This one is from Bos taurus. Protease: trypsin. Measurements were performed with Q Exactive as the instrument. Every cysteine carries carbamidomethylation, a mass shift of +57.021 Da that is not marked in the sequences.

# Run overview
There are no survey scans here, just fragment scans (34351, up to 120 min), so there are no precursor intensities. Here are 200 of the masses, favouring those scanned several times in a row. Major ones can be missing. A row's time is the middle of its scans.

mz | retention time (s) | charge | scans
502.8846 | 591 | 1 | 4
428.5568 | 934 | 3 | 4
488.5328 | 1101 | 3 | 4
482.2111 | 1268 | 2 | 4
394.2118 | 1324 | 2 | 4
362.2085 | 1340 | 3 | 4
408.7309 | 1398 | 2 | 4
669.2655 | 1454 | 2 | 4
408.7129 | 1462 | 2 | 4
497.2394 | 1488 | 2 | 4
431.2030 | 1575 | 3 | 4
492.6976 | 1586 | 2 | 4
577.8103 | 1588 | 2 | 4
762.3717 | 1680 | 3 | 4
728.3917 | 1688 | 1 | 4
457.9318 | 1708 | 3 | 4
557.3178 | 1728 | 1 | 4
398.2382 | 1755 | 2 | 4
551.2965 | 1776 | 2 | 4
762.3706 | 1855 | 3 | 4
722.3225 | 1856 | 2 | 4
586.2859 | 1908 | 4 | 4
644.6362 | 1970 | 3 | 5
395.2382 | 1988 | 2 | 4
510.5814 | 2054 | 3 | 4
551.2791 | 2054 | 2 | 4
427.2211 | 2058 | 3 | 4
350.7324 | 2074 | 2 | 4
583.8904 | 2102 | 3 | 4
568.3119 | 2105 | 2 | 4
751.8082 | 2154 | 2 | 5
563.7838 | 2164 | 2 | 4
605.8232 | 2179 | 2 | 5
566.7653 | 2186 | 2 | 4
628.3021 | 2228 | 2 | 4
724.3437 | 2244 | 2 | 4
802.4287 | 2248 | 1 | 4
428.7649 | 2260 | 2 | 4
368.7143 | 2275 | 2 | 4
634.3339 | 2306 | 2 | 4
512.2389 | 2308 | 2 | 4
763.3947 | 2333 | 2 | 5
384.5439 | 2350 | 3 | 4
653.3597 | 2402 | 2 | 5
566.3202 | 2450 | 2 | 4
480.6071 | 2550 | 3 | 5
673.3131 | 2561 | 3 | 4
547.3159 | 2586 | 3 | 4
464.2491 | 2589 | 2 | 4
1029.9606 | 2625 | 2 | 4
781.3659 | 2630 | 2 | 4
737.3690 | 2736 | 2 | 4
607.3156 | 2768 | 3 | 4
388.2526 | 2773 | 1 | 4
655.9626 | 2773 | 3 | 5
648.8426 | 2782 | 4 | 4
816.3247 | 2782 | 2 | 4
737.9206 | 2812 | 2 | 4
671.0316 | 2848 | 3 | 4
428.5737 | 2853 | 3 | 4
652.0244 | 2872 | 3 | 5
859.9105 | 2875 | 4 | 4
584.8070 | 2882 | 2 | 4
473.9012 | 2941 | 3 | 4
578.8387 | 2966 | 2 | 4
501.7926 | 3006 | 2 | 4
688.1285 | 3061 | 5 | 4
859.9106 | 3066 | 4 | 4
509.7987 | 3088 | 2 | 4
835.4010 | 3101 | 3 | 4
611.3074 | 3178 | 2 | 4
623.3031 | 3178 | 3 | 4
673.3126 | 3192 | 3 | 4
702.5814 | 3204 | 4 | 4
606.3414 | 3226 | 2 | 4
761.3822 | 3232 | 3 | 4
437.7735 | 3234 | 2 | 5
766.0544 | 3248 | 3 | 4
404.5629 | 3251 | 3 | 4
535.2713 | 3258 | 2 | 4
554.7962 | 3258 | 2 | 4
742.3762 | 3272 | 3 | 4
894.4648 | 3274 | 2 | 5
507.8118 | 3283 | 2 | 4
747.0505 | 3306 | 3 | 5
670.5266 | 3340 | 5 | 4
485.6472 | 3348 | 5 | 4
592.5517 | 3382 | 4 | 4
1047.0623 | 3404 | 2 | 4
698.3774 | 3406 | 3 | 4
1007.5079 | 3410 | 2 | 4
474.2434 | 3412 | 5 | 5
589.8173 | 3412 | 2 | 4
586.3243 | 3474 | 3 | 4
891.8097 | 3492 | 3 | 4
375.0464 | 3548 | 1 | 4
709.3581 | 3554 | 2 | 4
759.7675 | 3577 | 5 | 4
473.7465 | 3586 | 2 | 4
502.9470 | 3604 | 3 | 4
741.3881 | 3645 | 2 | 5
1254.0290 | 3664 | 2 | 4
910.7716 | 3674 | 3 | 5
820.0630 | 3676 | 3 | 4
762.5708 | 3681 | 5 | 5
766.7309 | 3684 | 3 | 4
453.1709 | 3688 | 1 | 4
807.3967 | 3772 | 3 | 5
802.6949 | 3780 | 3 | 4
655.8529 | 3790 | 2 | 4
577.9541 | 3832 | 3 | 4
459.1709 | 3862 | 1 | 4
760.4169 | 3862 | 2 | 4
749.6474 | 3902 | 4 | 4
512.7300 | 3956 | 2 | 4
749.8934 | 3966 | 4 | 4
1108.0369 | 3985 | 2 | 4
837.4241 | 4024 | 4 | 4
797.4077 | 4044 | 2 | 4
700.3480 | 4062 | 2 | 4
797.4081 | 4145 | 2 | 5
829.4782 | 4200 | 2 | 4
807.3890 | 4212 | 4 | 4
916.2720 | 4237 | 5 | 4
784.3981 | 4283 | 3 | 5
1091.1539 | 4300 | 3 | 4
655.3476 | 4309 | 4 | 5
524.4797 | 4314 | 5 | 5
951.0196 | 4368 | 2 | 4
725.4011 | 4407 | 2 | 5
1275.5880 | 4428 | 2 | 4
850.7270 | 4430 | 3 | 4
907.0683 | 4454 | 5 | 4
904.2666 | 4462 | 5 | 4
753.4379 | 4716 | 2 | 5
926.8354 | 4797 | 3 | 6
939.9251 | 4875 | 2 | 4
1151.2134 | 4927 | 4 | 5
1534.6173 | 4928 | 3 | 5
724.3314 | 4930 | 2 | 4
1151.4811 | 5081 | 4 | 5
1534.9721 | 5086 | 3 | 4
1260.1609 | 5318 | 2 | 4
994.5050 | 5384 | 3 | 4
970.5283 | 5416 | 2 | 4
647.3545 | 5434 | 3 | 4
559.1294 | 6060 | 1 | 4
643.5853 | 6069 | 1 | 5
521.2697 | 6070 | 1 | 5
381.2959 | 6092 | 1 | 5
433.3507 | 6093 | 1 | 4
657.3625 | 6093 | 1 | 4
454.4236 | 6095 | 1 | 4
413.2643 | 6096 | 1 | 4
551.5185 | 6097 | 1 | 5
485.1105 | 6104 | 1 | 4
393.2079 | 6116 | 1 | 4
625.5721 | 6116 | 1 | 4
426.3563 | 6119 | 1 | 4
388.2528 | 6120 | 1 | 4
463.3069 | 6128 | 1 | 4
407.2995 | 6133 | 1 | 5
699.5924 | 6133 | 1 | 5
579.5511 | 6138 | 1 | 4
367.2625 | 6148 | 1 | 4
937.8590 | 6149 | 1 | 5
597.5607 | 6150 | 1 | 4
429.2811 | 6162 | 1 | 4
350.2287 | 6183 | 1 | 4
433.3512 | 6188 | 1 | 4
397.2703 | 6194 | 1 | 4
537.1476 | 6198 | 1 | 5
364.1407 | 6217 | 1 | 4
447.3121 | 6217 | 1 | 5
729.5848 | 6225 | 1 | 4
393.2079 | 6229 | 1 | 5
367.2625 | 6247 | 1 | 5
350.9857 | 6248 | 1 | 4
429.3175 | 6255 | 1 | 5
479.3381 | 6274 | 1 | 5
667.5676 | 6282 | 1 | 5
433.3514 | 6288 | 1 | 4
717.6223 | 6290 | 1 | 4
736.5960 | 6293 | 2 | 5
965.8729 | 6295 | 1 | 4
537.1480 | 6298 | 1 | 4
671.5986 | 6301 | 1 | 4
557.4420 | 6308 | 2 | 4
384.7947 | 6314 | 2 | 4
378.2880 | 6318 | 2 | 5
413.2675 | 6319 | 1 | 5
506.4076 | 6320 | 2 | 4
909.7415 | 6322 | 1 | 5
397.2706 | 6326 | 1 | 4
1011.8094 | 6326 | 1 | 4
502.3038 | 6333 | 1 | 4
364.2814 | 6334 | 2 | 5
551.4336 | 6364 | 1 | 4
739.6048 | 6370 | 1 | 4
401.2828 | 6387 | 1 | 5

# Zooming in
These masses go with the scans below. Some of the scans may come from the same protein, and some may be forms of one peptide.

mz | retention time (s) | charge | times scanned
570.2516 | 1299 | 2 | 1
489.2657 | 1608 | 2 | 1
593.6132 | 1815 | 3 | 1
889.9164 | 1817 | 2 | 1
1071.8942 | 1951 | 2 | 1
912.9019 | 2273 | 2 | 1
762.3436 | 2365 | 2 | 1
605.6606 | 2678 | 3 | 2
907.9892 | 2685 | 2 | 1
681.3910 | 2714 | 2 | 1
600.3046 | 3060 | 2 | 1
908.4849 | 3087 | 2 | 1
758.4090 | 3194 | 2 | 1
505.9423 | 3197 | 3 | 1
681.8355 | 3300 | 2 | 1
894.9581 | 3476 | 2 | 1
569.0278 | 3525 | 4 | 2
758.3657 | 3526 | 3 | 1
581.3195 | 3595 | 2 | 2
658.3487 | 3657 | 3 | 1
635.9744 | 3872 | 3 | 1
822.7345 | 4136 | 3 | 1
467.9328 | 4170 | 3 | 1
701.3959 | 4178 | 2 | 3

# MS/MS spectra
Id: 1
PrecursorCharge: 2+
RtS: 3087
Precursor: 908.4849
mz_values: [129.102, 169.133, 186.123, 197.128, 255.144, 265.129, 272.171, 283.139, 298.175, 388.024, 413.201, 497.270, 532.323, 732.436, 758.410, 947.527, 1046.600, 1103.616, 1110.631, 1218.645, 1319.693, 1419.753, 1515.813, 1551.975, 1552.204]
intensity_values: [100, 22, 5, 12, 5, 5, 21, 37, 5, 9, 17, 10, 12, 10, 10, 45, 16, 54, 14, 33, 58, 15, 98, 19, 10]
Leading candidate: N[Deamidated]GKPVTDGVSQTVFLPR
Posterior probability: 90%
Close rivals: none in contention
Fragment ions:
1515.813: y14
1319.693: y12
1103.616: y10
947.527: y8
283.139: b3-18
1218.645: y11
169.133: internal PV-28
272.171: y2
413.201: internal PVTD
1046.600: y9
532.323: y4
197.128: internal PV
758.410: y14(2+)
497.270: b5
732.436: y6
255.144: y2-17
298.175: internal PVT
186.123: internal GK

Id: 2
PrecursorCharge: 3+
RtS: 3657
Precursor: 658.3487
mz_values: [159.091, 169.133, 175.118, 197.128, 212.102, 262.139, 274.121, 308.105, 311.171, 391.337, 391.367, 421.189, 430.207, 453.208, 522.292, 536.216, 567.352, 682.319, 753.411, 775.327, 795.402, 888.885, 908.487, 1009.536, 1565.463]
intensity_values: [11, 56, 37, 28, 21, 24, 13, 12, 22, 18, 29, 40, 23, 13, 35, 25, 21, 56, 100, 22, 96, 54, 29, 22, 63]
Leading candidate: KPVELGEPNTLICFIDK
Posterior probability: 99%
Close rivals: none in contention
Fragment ions:
753.411: b7
795.402: y6
169.133: internal PV-28
682.319: y5
421.189: internal ICF
522.292: y4
908.487: y7
197.128: internal PV
536.216: internal CFID
262.139: y2
1009.536: y8
212.102: internal PN
567.352: b5
274.121: internal IC
308.105: internal CF

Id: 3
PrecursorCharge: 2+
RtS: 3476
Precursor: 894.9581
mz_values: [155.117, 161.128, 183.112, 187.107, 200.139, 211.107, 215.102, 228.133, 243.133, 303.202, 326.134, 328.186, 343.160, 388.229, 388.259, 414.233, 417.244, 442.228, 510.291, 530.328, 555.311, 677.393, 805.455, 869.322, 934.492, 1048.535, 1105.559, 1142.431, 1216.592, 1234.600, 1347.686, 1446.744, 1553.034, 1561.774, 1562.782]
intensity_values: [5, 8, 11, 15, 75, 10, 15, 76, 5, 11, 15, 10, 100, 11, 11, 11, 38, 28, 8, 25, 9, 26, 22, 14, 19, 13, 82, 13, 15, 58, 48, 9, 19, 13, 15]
Leading candidate: not identified

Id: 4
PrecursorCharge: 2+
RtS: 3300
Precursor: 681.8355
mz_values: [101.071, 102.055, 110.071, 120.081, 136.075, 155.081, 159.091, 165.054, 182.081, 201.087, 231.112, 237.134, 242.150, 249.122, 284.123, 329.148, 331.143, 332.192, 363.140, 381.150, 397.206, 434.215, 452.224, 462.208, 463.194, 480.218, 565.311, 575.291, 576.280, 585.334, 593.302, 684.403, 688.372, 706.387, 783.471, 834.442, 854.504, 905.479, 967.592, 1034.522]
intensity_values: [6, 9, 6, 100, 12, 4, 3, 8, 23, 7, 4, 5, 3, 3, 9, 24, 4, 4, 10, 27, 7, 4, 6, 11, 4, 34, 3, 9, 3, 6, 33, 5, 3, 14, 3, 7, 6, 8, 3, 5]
Leading candidate: ENHVIIQAEFY
Posterior probability: 99%
Close rivals: none in contention
Fragment ions:
120.081: imm F
480.218: b4
593.302: b5
381.150: b3
329.148: y2
182.081: y1
706.387: b6
136.075: imm Y
462.208: b4-18
363.140: b3-18
102.055: a1
575.291: b5-18
905.479: b8
834.442: b7
201.087: internal AE
452.224: a4
110.071: imm H
101.071: imm Q
1034.522: b9
237.134: internal HV
463.194: b4-17
565.311: a5
242.150: internal IQ
576.280: b5-17
688.372: b6-18

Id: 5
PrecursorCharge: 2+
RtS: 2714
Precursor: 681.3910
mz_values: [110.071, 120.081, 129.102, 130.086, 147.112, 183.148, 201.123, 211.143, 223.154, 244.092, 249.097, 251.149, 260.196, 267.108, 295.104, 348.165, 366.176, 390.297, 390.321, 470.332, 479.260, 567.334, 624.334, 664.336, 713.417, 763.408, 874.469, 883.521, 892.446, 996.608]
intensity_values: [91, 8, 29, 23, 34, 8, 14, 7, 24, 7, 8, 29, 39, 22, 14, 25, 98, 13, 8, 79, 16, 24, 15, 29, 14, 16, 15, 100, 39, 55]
Leading candidate: VEHLGLNEPLLK
Posterior probability: 99%
Close rivals: none in contention
Fragment ions:
883.521: y8
366.176: b3
110.071: imm H
470.332: y4
996.608: y9
892.446: b8
260.196: y2
147.112: y1
251.149: internal HL
129.102: y1-18
348.165: b3-18
223.154: internal HL-28
567.334: y10(2+)
130.086: y1-17
267.108: internal EH
479.260: b4
763.408: b7
201.123: a2
713.417: y6
249.097: internal EH-18
183.148: internal PL-28
211.143: internal PL
244.092: internal NE

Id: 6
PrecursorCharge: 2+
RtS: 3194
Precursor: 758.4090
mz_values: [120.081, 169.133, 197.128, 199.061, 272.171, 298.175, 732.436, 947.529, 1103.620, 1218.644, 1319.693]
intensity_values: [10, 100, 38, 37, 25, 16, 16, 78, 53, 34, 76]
Against scan 1, this peptide measures about 300.15 Da lighter. Shared peaks include that scan's y2, y6, y8, y10, y11 and y12.
Leading candidate: PVTDGVSQTVFLPR
Posterior probability: 90%
Close rivals: none in contention
Fragment ions:
169.133: a2
947.529: y8
1319.693: y12
1103.620: y10
197.128: b2
1218.644: y11
272.171: y2
732.436: y6
298.175: b3
120.081: imm F

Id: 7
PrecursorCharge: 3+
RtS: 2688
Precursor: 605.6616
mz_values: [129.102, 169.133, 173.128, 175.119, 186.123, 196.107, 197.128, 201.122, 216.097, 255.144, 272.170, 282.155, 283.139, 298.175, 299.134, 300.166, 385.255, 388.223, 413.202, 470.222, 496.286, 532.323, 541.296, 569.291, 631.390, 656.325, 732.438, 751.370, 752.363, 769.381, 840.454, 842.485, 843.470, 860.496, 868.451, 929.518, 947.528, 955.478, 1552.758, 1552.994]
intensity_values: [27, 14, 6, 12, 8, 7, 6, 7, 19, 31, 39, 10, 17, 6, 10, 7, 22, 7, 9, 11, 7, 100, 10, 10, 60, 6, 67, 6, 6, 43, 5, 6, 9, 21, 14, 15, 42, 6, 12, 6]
Compared with scan 1, the neutral mass is about 0.99 Da lighter. Recurring here: scan 1's y2, y4, y6 and y8. Moved by the same mass: scan 1's b5 to 496.286.
Leading candidate: NGKPVTDGVSQTVFLPR
Posterior probability: 99%
Close rivals: none in contention
Fragment ions:
532.323: y4
732.438: y6
631.390: y5
769.381: b8
947.528: y8
272.170: y2
255.144: y2-17
385.255: y3
860.496: y7
216.097: internal SQ
283.139: b3-17
929.518: y8-18
868.451: b9
169.133: internal PV-28
175.119: y1
470.222: internal PVTDG
569.291: internal PVTDGV
282.155: b3-18
413.202: internal PVTD
843.470: y7-17
186.123: internal GK
496.286: b5
300.166: b3
201.122: internal VT
197.128: internal PV
298.175: internal PVT
842.485: y7-18
751.370: b8-18
173.128: internal VT-28
955.478: b10
840.454: a9

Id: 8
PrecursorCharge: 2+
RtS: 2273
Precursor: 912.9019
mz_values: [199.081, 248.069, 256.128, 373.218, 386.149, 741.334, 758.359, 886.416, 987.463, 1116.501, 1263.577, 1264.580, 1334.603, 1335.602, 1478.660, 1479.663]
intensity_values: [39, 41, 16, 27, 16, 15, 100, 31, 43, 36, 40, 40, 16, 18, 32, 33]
Leading candidate: SCVGSAFETQPCQPTR
Posterior probability: 99%
Close rivals: none in contention
Fragment ions:
758.359: y6
987.463: y8
248.069: b2
1263.577: y10
1264.580: y10 iso1
1116.501: y9
1479.663: y13 iso1
1478.660: y13
886.416: y7
373.218: y3
1335.602: y11 iso1
386.149: b4-18
1334.603: y11
741.334: y6-17

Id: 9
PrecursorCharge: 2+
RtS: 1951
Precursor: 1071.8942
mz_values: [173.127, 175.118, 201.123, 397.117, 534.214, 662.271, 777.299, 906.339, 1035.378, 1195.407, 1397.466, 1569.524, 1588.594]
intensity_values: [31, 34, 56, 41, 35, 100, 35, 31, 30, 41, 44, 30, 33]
Leading candidate: SLVCNGDSDCEEDGADEDR
Posterior probability: 99%
Close rivals: none in contention
Fragment ions:
662.271: y6
201.123: b2
1397.466: y12
1195.407: y10
777.299: y7
534.214: y4
175.118: y1
173.127: a2
906.339: y8
1569.524: y14
1035.378: y9

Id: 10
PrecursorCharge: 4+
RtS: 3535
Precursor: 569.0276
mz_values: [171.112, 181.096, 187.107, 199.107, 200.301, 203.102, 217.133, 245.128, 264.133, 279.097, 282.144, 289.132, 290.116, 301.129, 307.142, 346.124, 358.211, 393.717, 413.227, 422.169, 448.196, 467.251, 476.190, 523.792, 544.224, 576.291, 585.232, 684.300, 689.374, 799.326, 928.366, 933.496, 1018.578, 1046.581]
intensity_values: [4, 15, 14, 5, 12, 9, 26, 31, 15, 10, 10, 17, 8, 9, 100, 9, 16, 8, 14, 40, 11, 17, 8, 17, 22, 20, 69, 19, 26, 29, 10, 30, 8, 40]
Leading candidate: KFHYLPFLPTTEDVYDCK
Posterior probability: 99%
Close rivals: none in contention
Fragment ions:
307.142: y2
585.232: y4
422.169: y3
1046.581: b8
245.128: internal PF
933.496: b7
799.326: y6
217.133: internal PF-28
689.374: b5
544.224: internal PTTED
576.291: b4
684.300: y5
523.792: b8(2+)
467.251: b7(2+)
289.132: y2-18
358.211: internal LPF
181.096: internal PT-18
413.227: b3
448.196: internal FHY
928.366: y7
279.097: internal YD
346.124: internal TED
301.129: internal HY
203.102: internal TT
1018.578: a8
393.717: b6(2+)
290.116: y2-17
199.107: internal PT
171.112: internal PT-28

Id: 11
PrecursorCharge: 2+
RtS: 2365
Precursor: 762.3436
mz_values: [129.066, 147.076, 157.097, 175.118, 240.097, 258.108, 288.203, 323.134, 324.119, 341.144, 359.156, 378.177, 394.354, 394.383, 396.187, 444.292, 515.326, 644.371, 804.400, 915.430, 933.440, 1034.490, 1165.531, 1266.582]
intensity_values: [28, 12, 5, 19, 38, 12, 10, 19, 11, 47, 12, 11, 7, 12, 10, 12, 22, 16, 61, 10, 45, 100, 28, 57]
Leading candidate: EQTMTECEAGVLR
Posterior probability: 99%
Close rivals: none in contention
Fragment ions:
1034.490: y9
804.400: y7
1266.582: y11
341.144: b3-18
933.440: y8
240.097: b2-18
1165.531: y10
129.066: internal AG
515.326: y5
175.118: y1
644.371: y6
444.292: y4
258.108: b2
359.156: b3
915.430: y8-18
288.203: y2
157.097: internal GV

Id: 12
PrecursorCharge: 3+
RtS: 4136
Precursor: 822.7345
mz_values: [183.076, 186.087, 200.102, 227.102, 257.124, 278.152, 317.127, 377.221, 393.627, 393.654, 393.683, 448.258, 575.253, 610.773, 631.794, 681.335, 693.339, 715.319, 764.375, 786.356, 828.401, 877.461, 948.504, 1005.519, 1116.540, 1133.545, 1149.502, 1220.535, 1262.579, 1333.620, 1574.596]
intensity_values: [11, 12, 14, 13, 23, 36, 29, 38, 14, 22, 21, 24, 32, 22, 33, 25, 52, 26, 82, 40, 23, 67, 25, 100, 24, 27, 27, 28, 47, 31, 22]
Leading candidate: LPEFGHFASFEAQGALANMAVMK
Posterior probability: 99%
Close rivals: none in contention
Fragment ions:
1005.519: y10
764.375: y7
877.461: y8
693.339: y6
1262.579: b11
377.221: y3
278.152: y2
631.794: b11(2+)
1333.620: b12
317.127: internal ANM
1133.545: b10
715.319: internal PEFGHF
948.504: y9
681.335: b6
448.258: y4
828.401: b7
257.124: internal AQG
200.102: internal AQ
227.102: internal PE
186.087: internal QG

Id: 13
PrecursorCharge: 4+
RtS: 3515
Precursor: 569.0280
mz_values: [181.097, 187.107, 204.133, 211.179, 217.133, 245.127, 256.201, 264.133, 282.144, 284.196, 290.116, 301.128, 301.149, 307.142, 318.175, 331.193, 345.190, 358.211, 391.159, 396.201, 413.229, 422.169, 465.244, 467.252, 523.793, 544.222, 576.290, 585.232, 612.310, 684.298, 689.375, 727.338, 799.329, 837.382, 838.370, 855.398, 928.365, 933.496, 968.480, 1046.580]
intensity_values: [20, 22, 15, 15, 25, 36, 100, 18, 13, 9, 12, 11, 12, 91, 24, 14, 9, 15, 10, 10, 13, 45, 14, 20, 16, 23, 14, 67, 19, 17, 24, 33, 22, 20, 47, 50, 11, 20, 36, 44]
The same precursor as scan 10 and at about the same time. Shared peaks include scan 10's b8, b8(2+), y2, y3, y4, y5, y6 and y7.
Leading candidate: KFHYLPFLPTTEDVYDCK
Posterior probability: 99%
Close rivals: none in contention
Fragment ions:
307.142: y2
585.232: y4
422.169: y3
1046.580: b8
245.127: internal PF
217.133: internal PF-28
689.375: b5
544.222: internal PTTED
799.329: y6
467.252: b7(2+)
933.496: b7
684.298: y5
523.793: b8(2+)
358.211: internal LPF
576.290: b4
413.229: b3
290.116: y2-17
301.128: internal HY
928.365: y7
391.159: y6-18(2+)
396.201: b3-17
345.190: b5(2+)

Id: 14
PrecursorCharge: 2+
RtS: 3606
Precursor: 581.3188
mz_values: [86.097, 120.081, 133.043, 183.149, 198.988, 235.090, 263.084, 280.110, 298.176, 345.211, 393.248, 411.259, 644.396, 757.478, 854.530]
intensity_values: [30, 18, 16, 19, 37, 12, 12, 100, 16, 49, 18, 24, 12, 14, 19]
Leading candidate: CFPLSLVPTK
Posterior probability: 90%
Close rivals: none in contention
Fragment ions:
280.110: a2
345.211: y3
86.097: imm L/I
411.259: internal PLSL
854.530: y8
120.081: imm F
298.176: internal PLS
133.043: a1
757.478: y7
644.396: y6

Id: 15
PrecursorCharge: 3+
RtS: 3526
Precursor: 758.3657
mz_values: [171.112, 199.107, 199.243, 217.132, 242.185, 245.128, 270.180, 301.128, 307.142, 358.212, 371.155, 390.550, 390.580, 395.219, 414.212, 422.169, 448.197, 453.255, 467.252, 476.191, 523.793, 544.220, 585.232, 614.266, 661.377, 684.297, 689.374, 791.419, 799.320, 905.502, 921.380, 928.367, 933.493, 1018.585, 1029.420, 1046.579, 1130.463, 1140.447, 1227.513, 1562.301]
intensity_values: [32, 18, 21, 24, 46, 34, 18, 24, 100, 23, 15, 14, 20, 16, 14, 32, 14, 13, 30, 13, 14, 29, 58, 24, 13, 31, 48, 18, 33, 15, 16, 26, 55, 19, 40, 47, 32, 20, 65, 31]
Same neutral mass as scan 10, in a different charge state and at about the same time. Shared peaks include that scan's b8, b8(2+), y2, y3, y4, y5, y6 and y7.
Leading candidate: KFHYLPFLPTTEDVYDCK
Posterior probability: 99%
Close rivals: none in contention
Fragment ions:
307.142: y2
1227.513: y10
585.232: y4
933.493: b7
689.374: b5
1046.579: b8
1029.420: y8
245.128: internal PF
799.320: y6
1130.463: y9
422.169: y3
171.112: internal PT-28
684.297: y5
467.252: b7(2+)
544.220: internal PTTED
928.367: y7
614.266: y10(2+)
217.132: internal PF-28
301.128: internal HY
358.212: internal LPF
1018.585: a8
199.107: internal PT
395.219: b3-18
905.502: a7
523.793: b8(2+)
414.212: internal HYL
448.197: internal FHY
661.377: a5

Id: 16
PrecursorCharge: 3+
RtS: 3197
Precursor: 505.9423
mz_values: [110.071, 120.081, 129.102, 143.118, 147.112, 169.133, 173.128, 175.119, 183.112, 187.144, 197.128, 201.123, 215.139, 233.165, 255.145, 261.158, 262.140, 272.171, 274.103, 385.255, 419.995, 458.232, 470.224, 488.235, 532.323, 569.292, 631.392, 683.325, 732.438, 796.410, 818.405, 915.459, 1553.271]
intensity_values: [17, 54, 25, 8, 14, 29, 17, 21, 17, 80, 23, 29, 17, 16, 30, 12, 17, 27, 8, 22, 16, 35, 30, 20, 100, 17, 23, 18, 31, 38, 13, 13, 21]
Same neutral mass as scan 6, at another charge and at about the same time. Shared peaks include that scan's b2, y2 and y6.
Leading candidate: PVTDGVSQTVFLPR
Posterior probability: 99%
Close rivals: none in contention
Fragment ions:
532.323: y4
120.081: imm F
732.438: y6
255.145: y2-17
470.224: b5
201.123: internal VT
169.133: a2
272.171: y2
631.392: y5
197.128: b2
385.255: y3
175.119: y1
183.112: internal VT-18
569.292: b6
173.128: internal VT-28
233.165: internal FL-28
261.158: internal FL
274.103: internal TDG

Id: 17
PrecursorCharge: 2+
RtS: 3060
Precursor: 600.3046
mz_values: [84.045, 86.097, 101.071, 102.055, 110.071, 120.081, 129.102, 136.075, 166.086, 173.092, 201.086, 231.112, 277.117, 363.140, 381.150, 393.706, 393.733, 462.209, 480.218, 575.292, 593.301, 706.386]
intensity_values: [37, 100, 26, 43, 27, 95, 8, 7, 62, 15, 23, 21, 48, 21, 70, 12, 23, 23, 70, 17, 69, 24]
Relative to scan 4, this peptide measures about 163.06 Da lighter. Shared peaks include that scan's b3, b4, b5 and b6. Moved by the same mass: that scan's y2 to 166.086 (y1 here).
Leading candidate: ENHVIIQAEF
Posterior probability: 99%
Close rivals: none in contention
Fragment ions:
86.097: imm L/I
120.081: imm F
381.150: b3
480.218: b4
593.301: b5
166.086: y1
277.117: y2-18
102.055: a1
84.045: imm E-18
110.071: imm H
101.071: imm Q
706.386: b6
462.209: b4-18
201.086: internal AE
363.140: b3-18
575.292: b5-18
173.092: internal AE-28

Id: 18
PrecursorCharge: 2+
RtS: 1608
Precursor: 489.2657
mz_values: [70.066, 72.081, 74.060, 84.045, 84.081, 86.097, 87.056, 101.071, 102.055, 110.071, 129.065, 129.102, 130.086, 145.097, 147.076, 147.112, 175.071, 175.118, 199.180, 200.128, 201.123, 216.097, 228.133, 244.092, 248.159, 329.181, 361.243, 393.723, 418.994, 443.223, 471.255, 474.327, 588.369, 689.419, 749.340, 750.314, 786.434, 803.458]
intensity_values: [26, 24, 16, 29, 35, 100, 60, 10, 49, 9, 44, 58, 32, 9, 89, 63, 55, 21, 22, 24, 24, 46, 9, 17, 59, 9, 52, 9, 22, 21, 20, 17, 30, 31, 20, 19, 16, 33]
Leading candidate: SSNTNILTK
Posterior probability: 99%
Close rivals: none in contention
Fragment ions:
86.097: imm L/I
147.076: a2
147.112: y1
87.056: imm N
248.159: y2
129.102: y1-18
175.071: b2
361.243: y3
216.097: internal NT
84.081: imm K-17
803.458: y7
130.086: y1-17
689.419: y6
588.369: y5
443.223: internal NTNI
474.327: y4
74.060: imm T
786.434: y7-17
393.723: y7-17(2+)
329.181: internal TNI
228.133: internal NI

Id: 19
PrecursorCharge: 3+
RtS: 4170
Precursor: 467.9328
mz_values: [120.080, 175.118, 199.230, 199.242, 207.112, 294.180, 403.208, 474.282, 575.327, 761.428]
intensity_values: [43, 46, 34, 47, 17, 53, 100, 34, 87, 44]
Leading candidate: FSPPVISVTWLR
Posterior probability: 90%
Close rivals: none in contention
Fragment ions:
575.327: y4
294.180: internal PPV
175.118: y1
761.428: y6
120.080: imm F
474.282: y3
207.112: a2

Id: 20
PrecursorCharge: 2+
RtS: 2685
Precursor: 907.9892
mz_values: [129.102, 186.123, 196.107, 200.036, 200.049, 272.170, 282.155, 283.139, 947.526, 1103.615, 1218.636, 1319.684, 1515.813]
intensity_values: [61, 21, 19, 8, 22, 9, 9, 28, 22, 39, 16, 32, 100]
Against scan 1, the neutral mass is about 0.99 Da lighter. The peaks in common include that scan's y2, y8, y10, y11, y12 and y14.
Leading candidate: NGKPVTDGVSQTVFLPR
Posterior probability: 90%
Close rivals: none in contention
Fragment ions:
1515.813: y14
1103.615: y10
1319.684: y12
283.139: b3-17
947.526: y8
186.123: internal GK
1218.636: y11
272.170: y2
282.155: b3-18

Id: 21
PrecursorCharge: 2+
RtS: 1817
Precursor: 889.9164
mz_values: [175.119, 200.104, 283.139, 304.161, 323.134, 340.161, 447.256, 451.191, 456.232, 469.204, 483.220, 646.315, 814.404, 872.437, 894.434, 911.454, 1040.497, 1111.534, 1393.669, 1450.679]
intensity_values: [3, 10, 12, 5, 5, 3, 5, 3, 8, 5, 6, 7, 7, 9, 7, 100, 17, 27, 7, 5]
Leading candidate: AQEGPGQAEPPAAAAEER
Posterior probability: 99%
Close rivals: none in contention
Fragment ions:
911.454: y9
1111.534: y11
1040.497: y10
283.139: internal PGQ
200.104: b2
456.232: y9(2+)
894.434: y9-17
1393.669: y14
646.315: y6
814.404: y8
483.220: b5
1450.679: y15
304.161: y2
340.161: internal GPGQ
175.119: y1

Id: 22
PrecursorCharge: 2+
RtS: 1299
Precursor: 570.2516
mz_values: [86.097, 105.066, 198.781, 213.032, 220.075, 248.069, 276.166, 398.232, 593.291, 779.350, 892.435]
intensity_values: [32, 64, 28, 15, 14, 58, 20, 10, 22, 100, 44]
Leading candidate: SCIGETSETR
Posterior probability: 90%
Close rivals: none in contention
Fragment ions:
779.350: y7
248.069: b2
892.435: y8
86.097: imm L/I
593.291: y5
276.166: y2
220.075: a2

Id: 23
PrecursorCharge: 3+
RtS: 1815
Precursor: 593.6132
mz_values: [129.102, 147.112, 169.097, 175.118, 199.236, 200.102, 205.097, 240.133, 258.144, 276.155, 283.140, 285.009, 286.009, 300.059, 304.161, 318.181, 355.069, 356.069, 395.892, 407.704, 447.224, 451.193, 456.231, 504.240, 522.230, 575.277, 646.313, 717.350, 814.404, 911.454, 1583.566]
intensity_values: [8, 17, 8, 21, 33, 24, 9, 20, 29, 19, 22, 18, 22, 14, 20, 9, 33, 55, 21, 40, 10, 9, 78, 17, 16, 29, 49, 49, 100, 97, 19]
The same neutral mass as scan 21, at another charge and at about the same time. The peaks in common include that scan's b2, y1, y2, y6, y8, y9 and y9(2+).
Leading candidate: AQEGPGQAEPPAAAAEER
Posterior probability: 99%
Close rivals: none in contention
Fragment ions:
814.404: y8
911.454: y9
456.231: y9(2+)
646.313: y6
717.350: y7
407.704: y8(2+)
575.277: y5
200.102: b2
283.140: internal PGQ
175.118: y1
304.161: y2
240.133: internal PAA
504.240: y4
522.230: b6-18
447.224: y9-18(2+)
169.097: internal PA

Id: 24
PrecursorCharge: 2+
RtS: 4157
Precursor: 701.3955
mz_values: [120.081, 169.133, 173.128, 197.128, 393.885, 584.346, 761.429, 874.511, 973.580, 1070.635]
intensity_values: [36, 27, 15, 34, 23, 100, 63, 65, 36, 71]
Leading candidate: FSPPVISVTWLR
Posterior probability: 90%
Close rivals: none in contention
Fragment ions:
584.346: y10(2+)
1070.635: y9
874.511: y7
761.429: y6
973.580: y8
120.081: imm F
197.128: internal PV
169.133: internal PV-28

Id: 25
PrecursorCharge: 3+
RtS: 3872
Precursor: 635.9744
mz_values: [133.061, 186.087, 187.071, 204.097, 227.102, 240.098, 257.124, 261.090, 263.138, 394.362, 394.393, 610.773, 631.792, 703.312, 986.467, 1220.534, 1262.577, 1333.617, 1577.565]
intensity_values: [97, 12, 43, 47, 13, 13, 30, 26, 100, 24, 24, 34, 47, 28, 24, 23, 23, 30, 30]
Relative to scan 12, the neutral mass is about 560.28 Da lighter. Shared peaks include scan 12's b11, b11(2+) and b12. Shifted by that mass: that scan's y6 to 133.061 (y1 here), y7 to 204.097 (y2 here).
Leading candidate: LPEFGHFASFEAQGALAN
Posterior probability: 90%
Close rivals: none in contention
Fragment ions:
133.061: y1
631.792: b11(2+)
204.097: y2
187.071: y2-17
1333.617: b12
257.124: internal AQG
986.467: b9
1262.577: b11
227.102: internal PE
186.087: y2-18

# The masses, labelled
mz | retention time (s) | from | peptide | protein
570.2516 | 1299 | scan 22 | SCIGETSETR | C7
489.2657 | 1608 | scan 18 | SSNTNILTK | C7
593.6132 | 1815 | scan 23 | AQEGPGQAEPPAAAAEER | NHERF1
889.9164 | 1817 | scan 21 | AQEGPGQAEPPAAAAEER | NHERF1
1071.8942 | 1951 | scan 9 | SLVCNGDSDCEEDGADEDR | C7
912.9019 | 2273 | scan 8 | SCVGSAFETQPCQPTR | C7
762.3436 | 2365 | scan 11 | EQTMTECEAGVLR | C7
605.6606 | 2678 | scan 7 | NGKPVTDGVSQTVFLPR | BOLA-DRA
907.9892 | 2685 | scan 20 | NGKPVTDGVSQTVFLPR | BOLA-DRA
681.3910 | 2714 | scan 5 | VEHLGLNEPLLK | BOLA-DRA
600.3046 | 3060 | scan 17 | ENHVIIQAEF | BOLA-DRA
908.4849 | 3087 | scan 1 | N[Deamidated]GKPVTDGVSQTVFLPR | BOLA-DRA
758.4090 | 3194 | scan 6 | PVTDGVSQTVFLPR | BOLA-DRA
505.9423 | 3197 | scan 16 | PVTDGVSQTVFLPR | BOLA-DRA
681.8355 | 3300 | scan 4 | ENHVIIQAEFY | BOLA-DRA
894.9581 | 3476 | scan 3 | unknown | -
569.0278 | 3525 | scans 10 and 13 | KFHYLPFLPTTEDVYDCK | BOLA-DRA
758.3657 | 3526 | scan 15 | KFHYLPFLPTTEDVYDCK | BOLA-DRA
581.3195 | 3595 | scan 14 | CFPLSLVPTK | C7
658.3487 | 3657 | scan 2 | KPVELGEPNTLICFIDK | BOLA-DRA
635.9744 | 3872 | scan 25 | LPEFGHFASFEAQGALAN | BOLA-DRA
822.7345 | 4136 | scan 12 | LPEFGHFASFEAQGALANMAVMK | BOLA-DRA
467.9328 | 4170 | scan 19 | FSPPVISVTWLR | BOLA-DRA
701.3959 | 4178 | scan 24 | FSPPVISVTWLR | BOLA-DRA

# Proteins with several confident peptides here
- Scans 1, 2, 4, 5, 6, 7, 10, 12, 13, 15, 16, 17, 19, 20, 24 and 25: 10 peptides of Major histocompatibility complex, class II, DR alpha (BOLA-DRA, F6QPB9). These scans cover residues 45-55, 87-109, 137-182 and 189-218 of its 271 residues.
- Scans 8, 9, 11, 14, 18 and 22: 6 peptides of Complement component C7 (C7, Q29RQ1). These scans cover residues 62-77, 100-118, 236-244, 534-543, 560-569 and 812-824 of its 843 residues.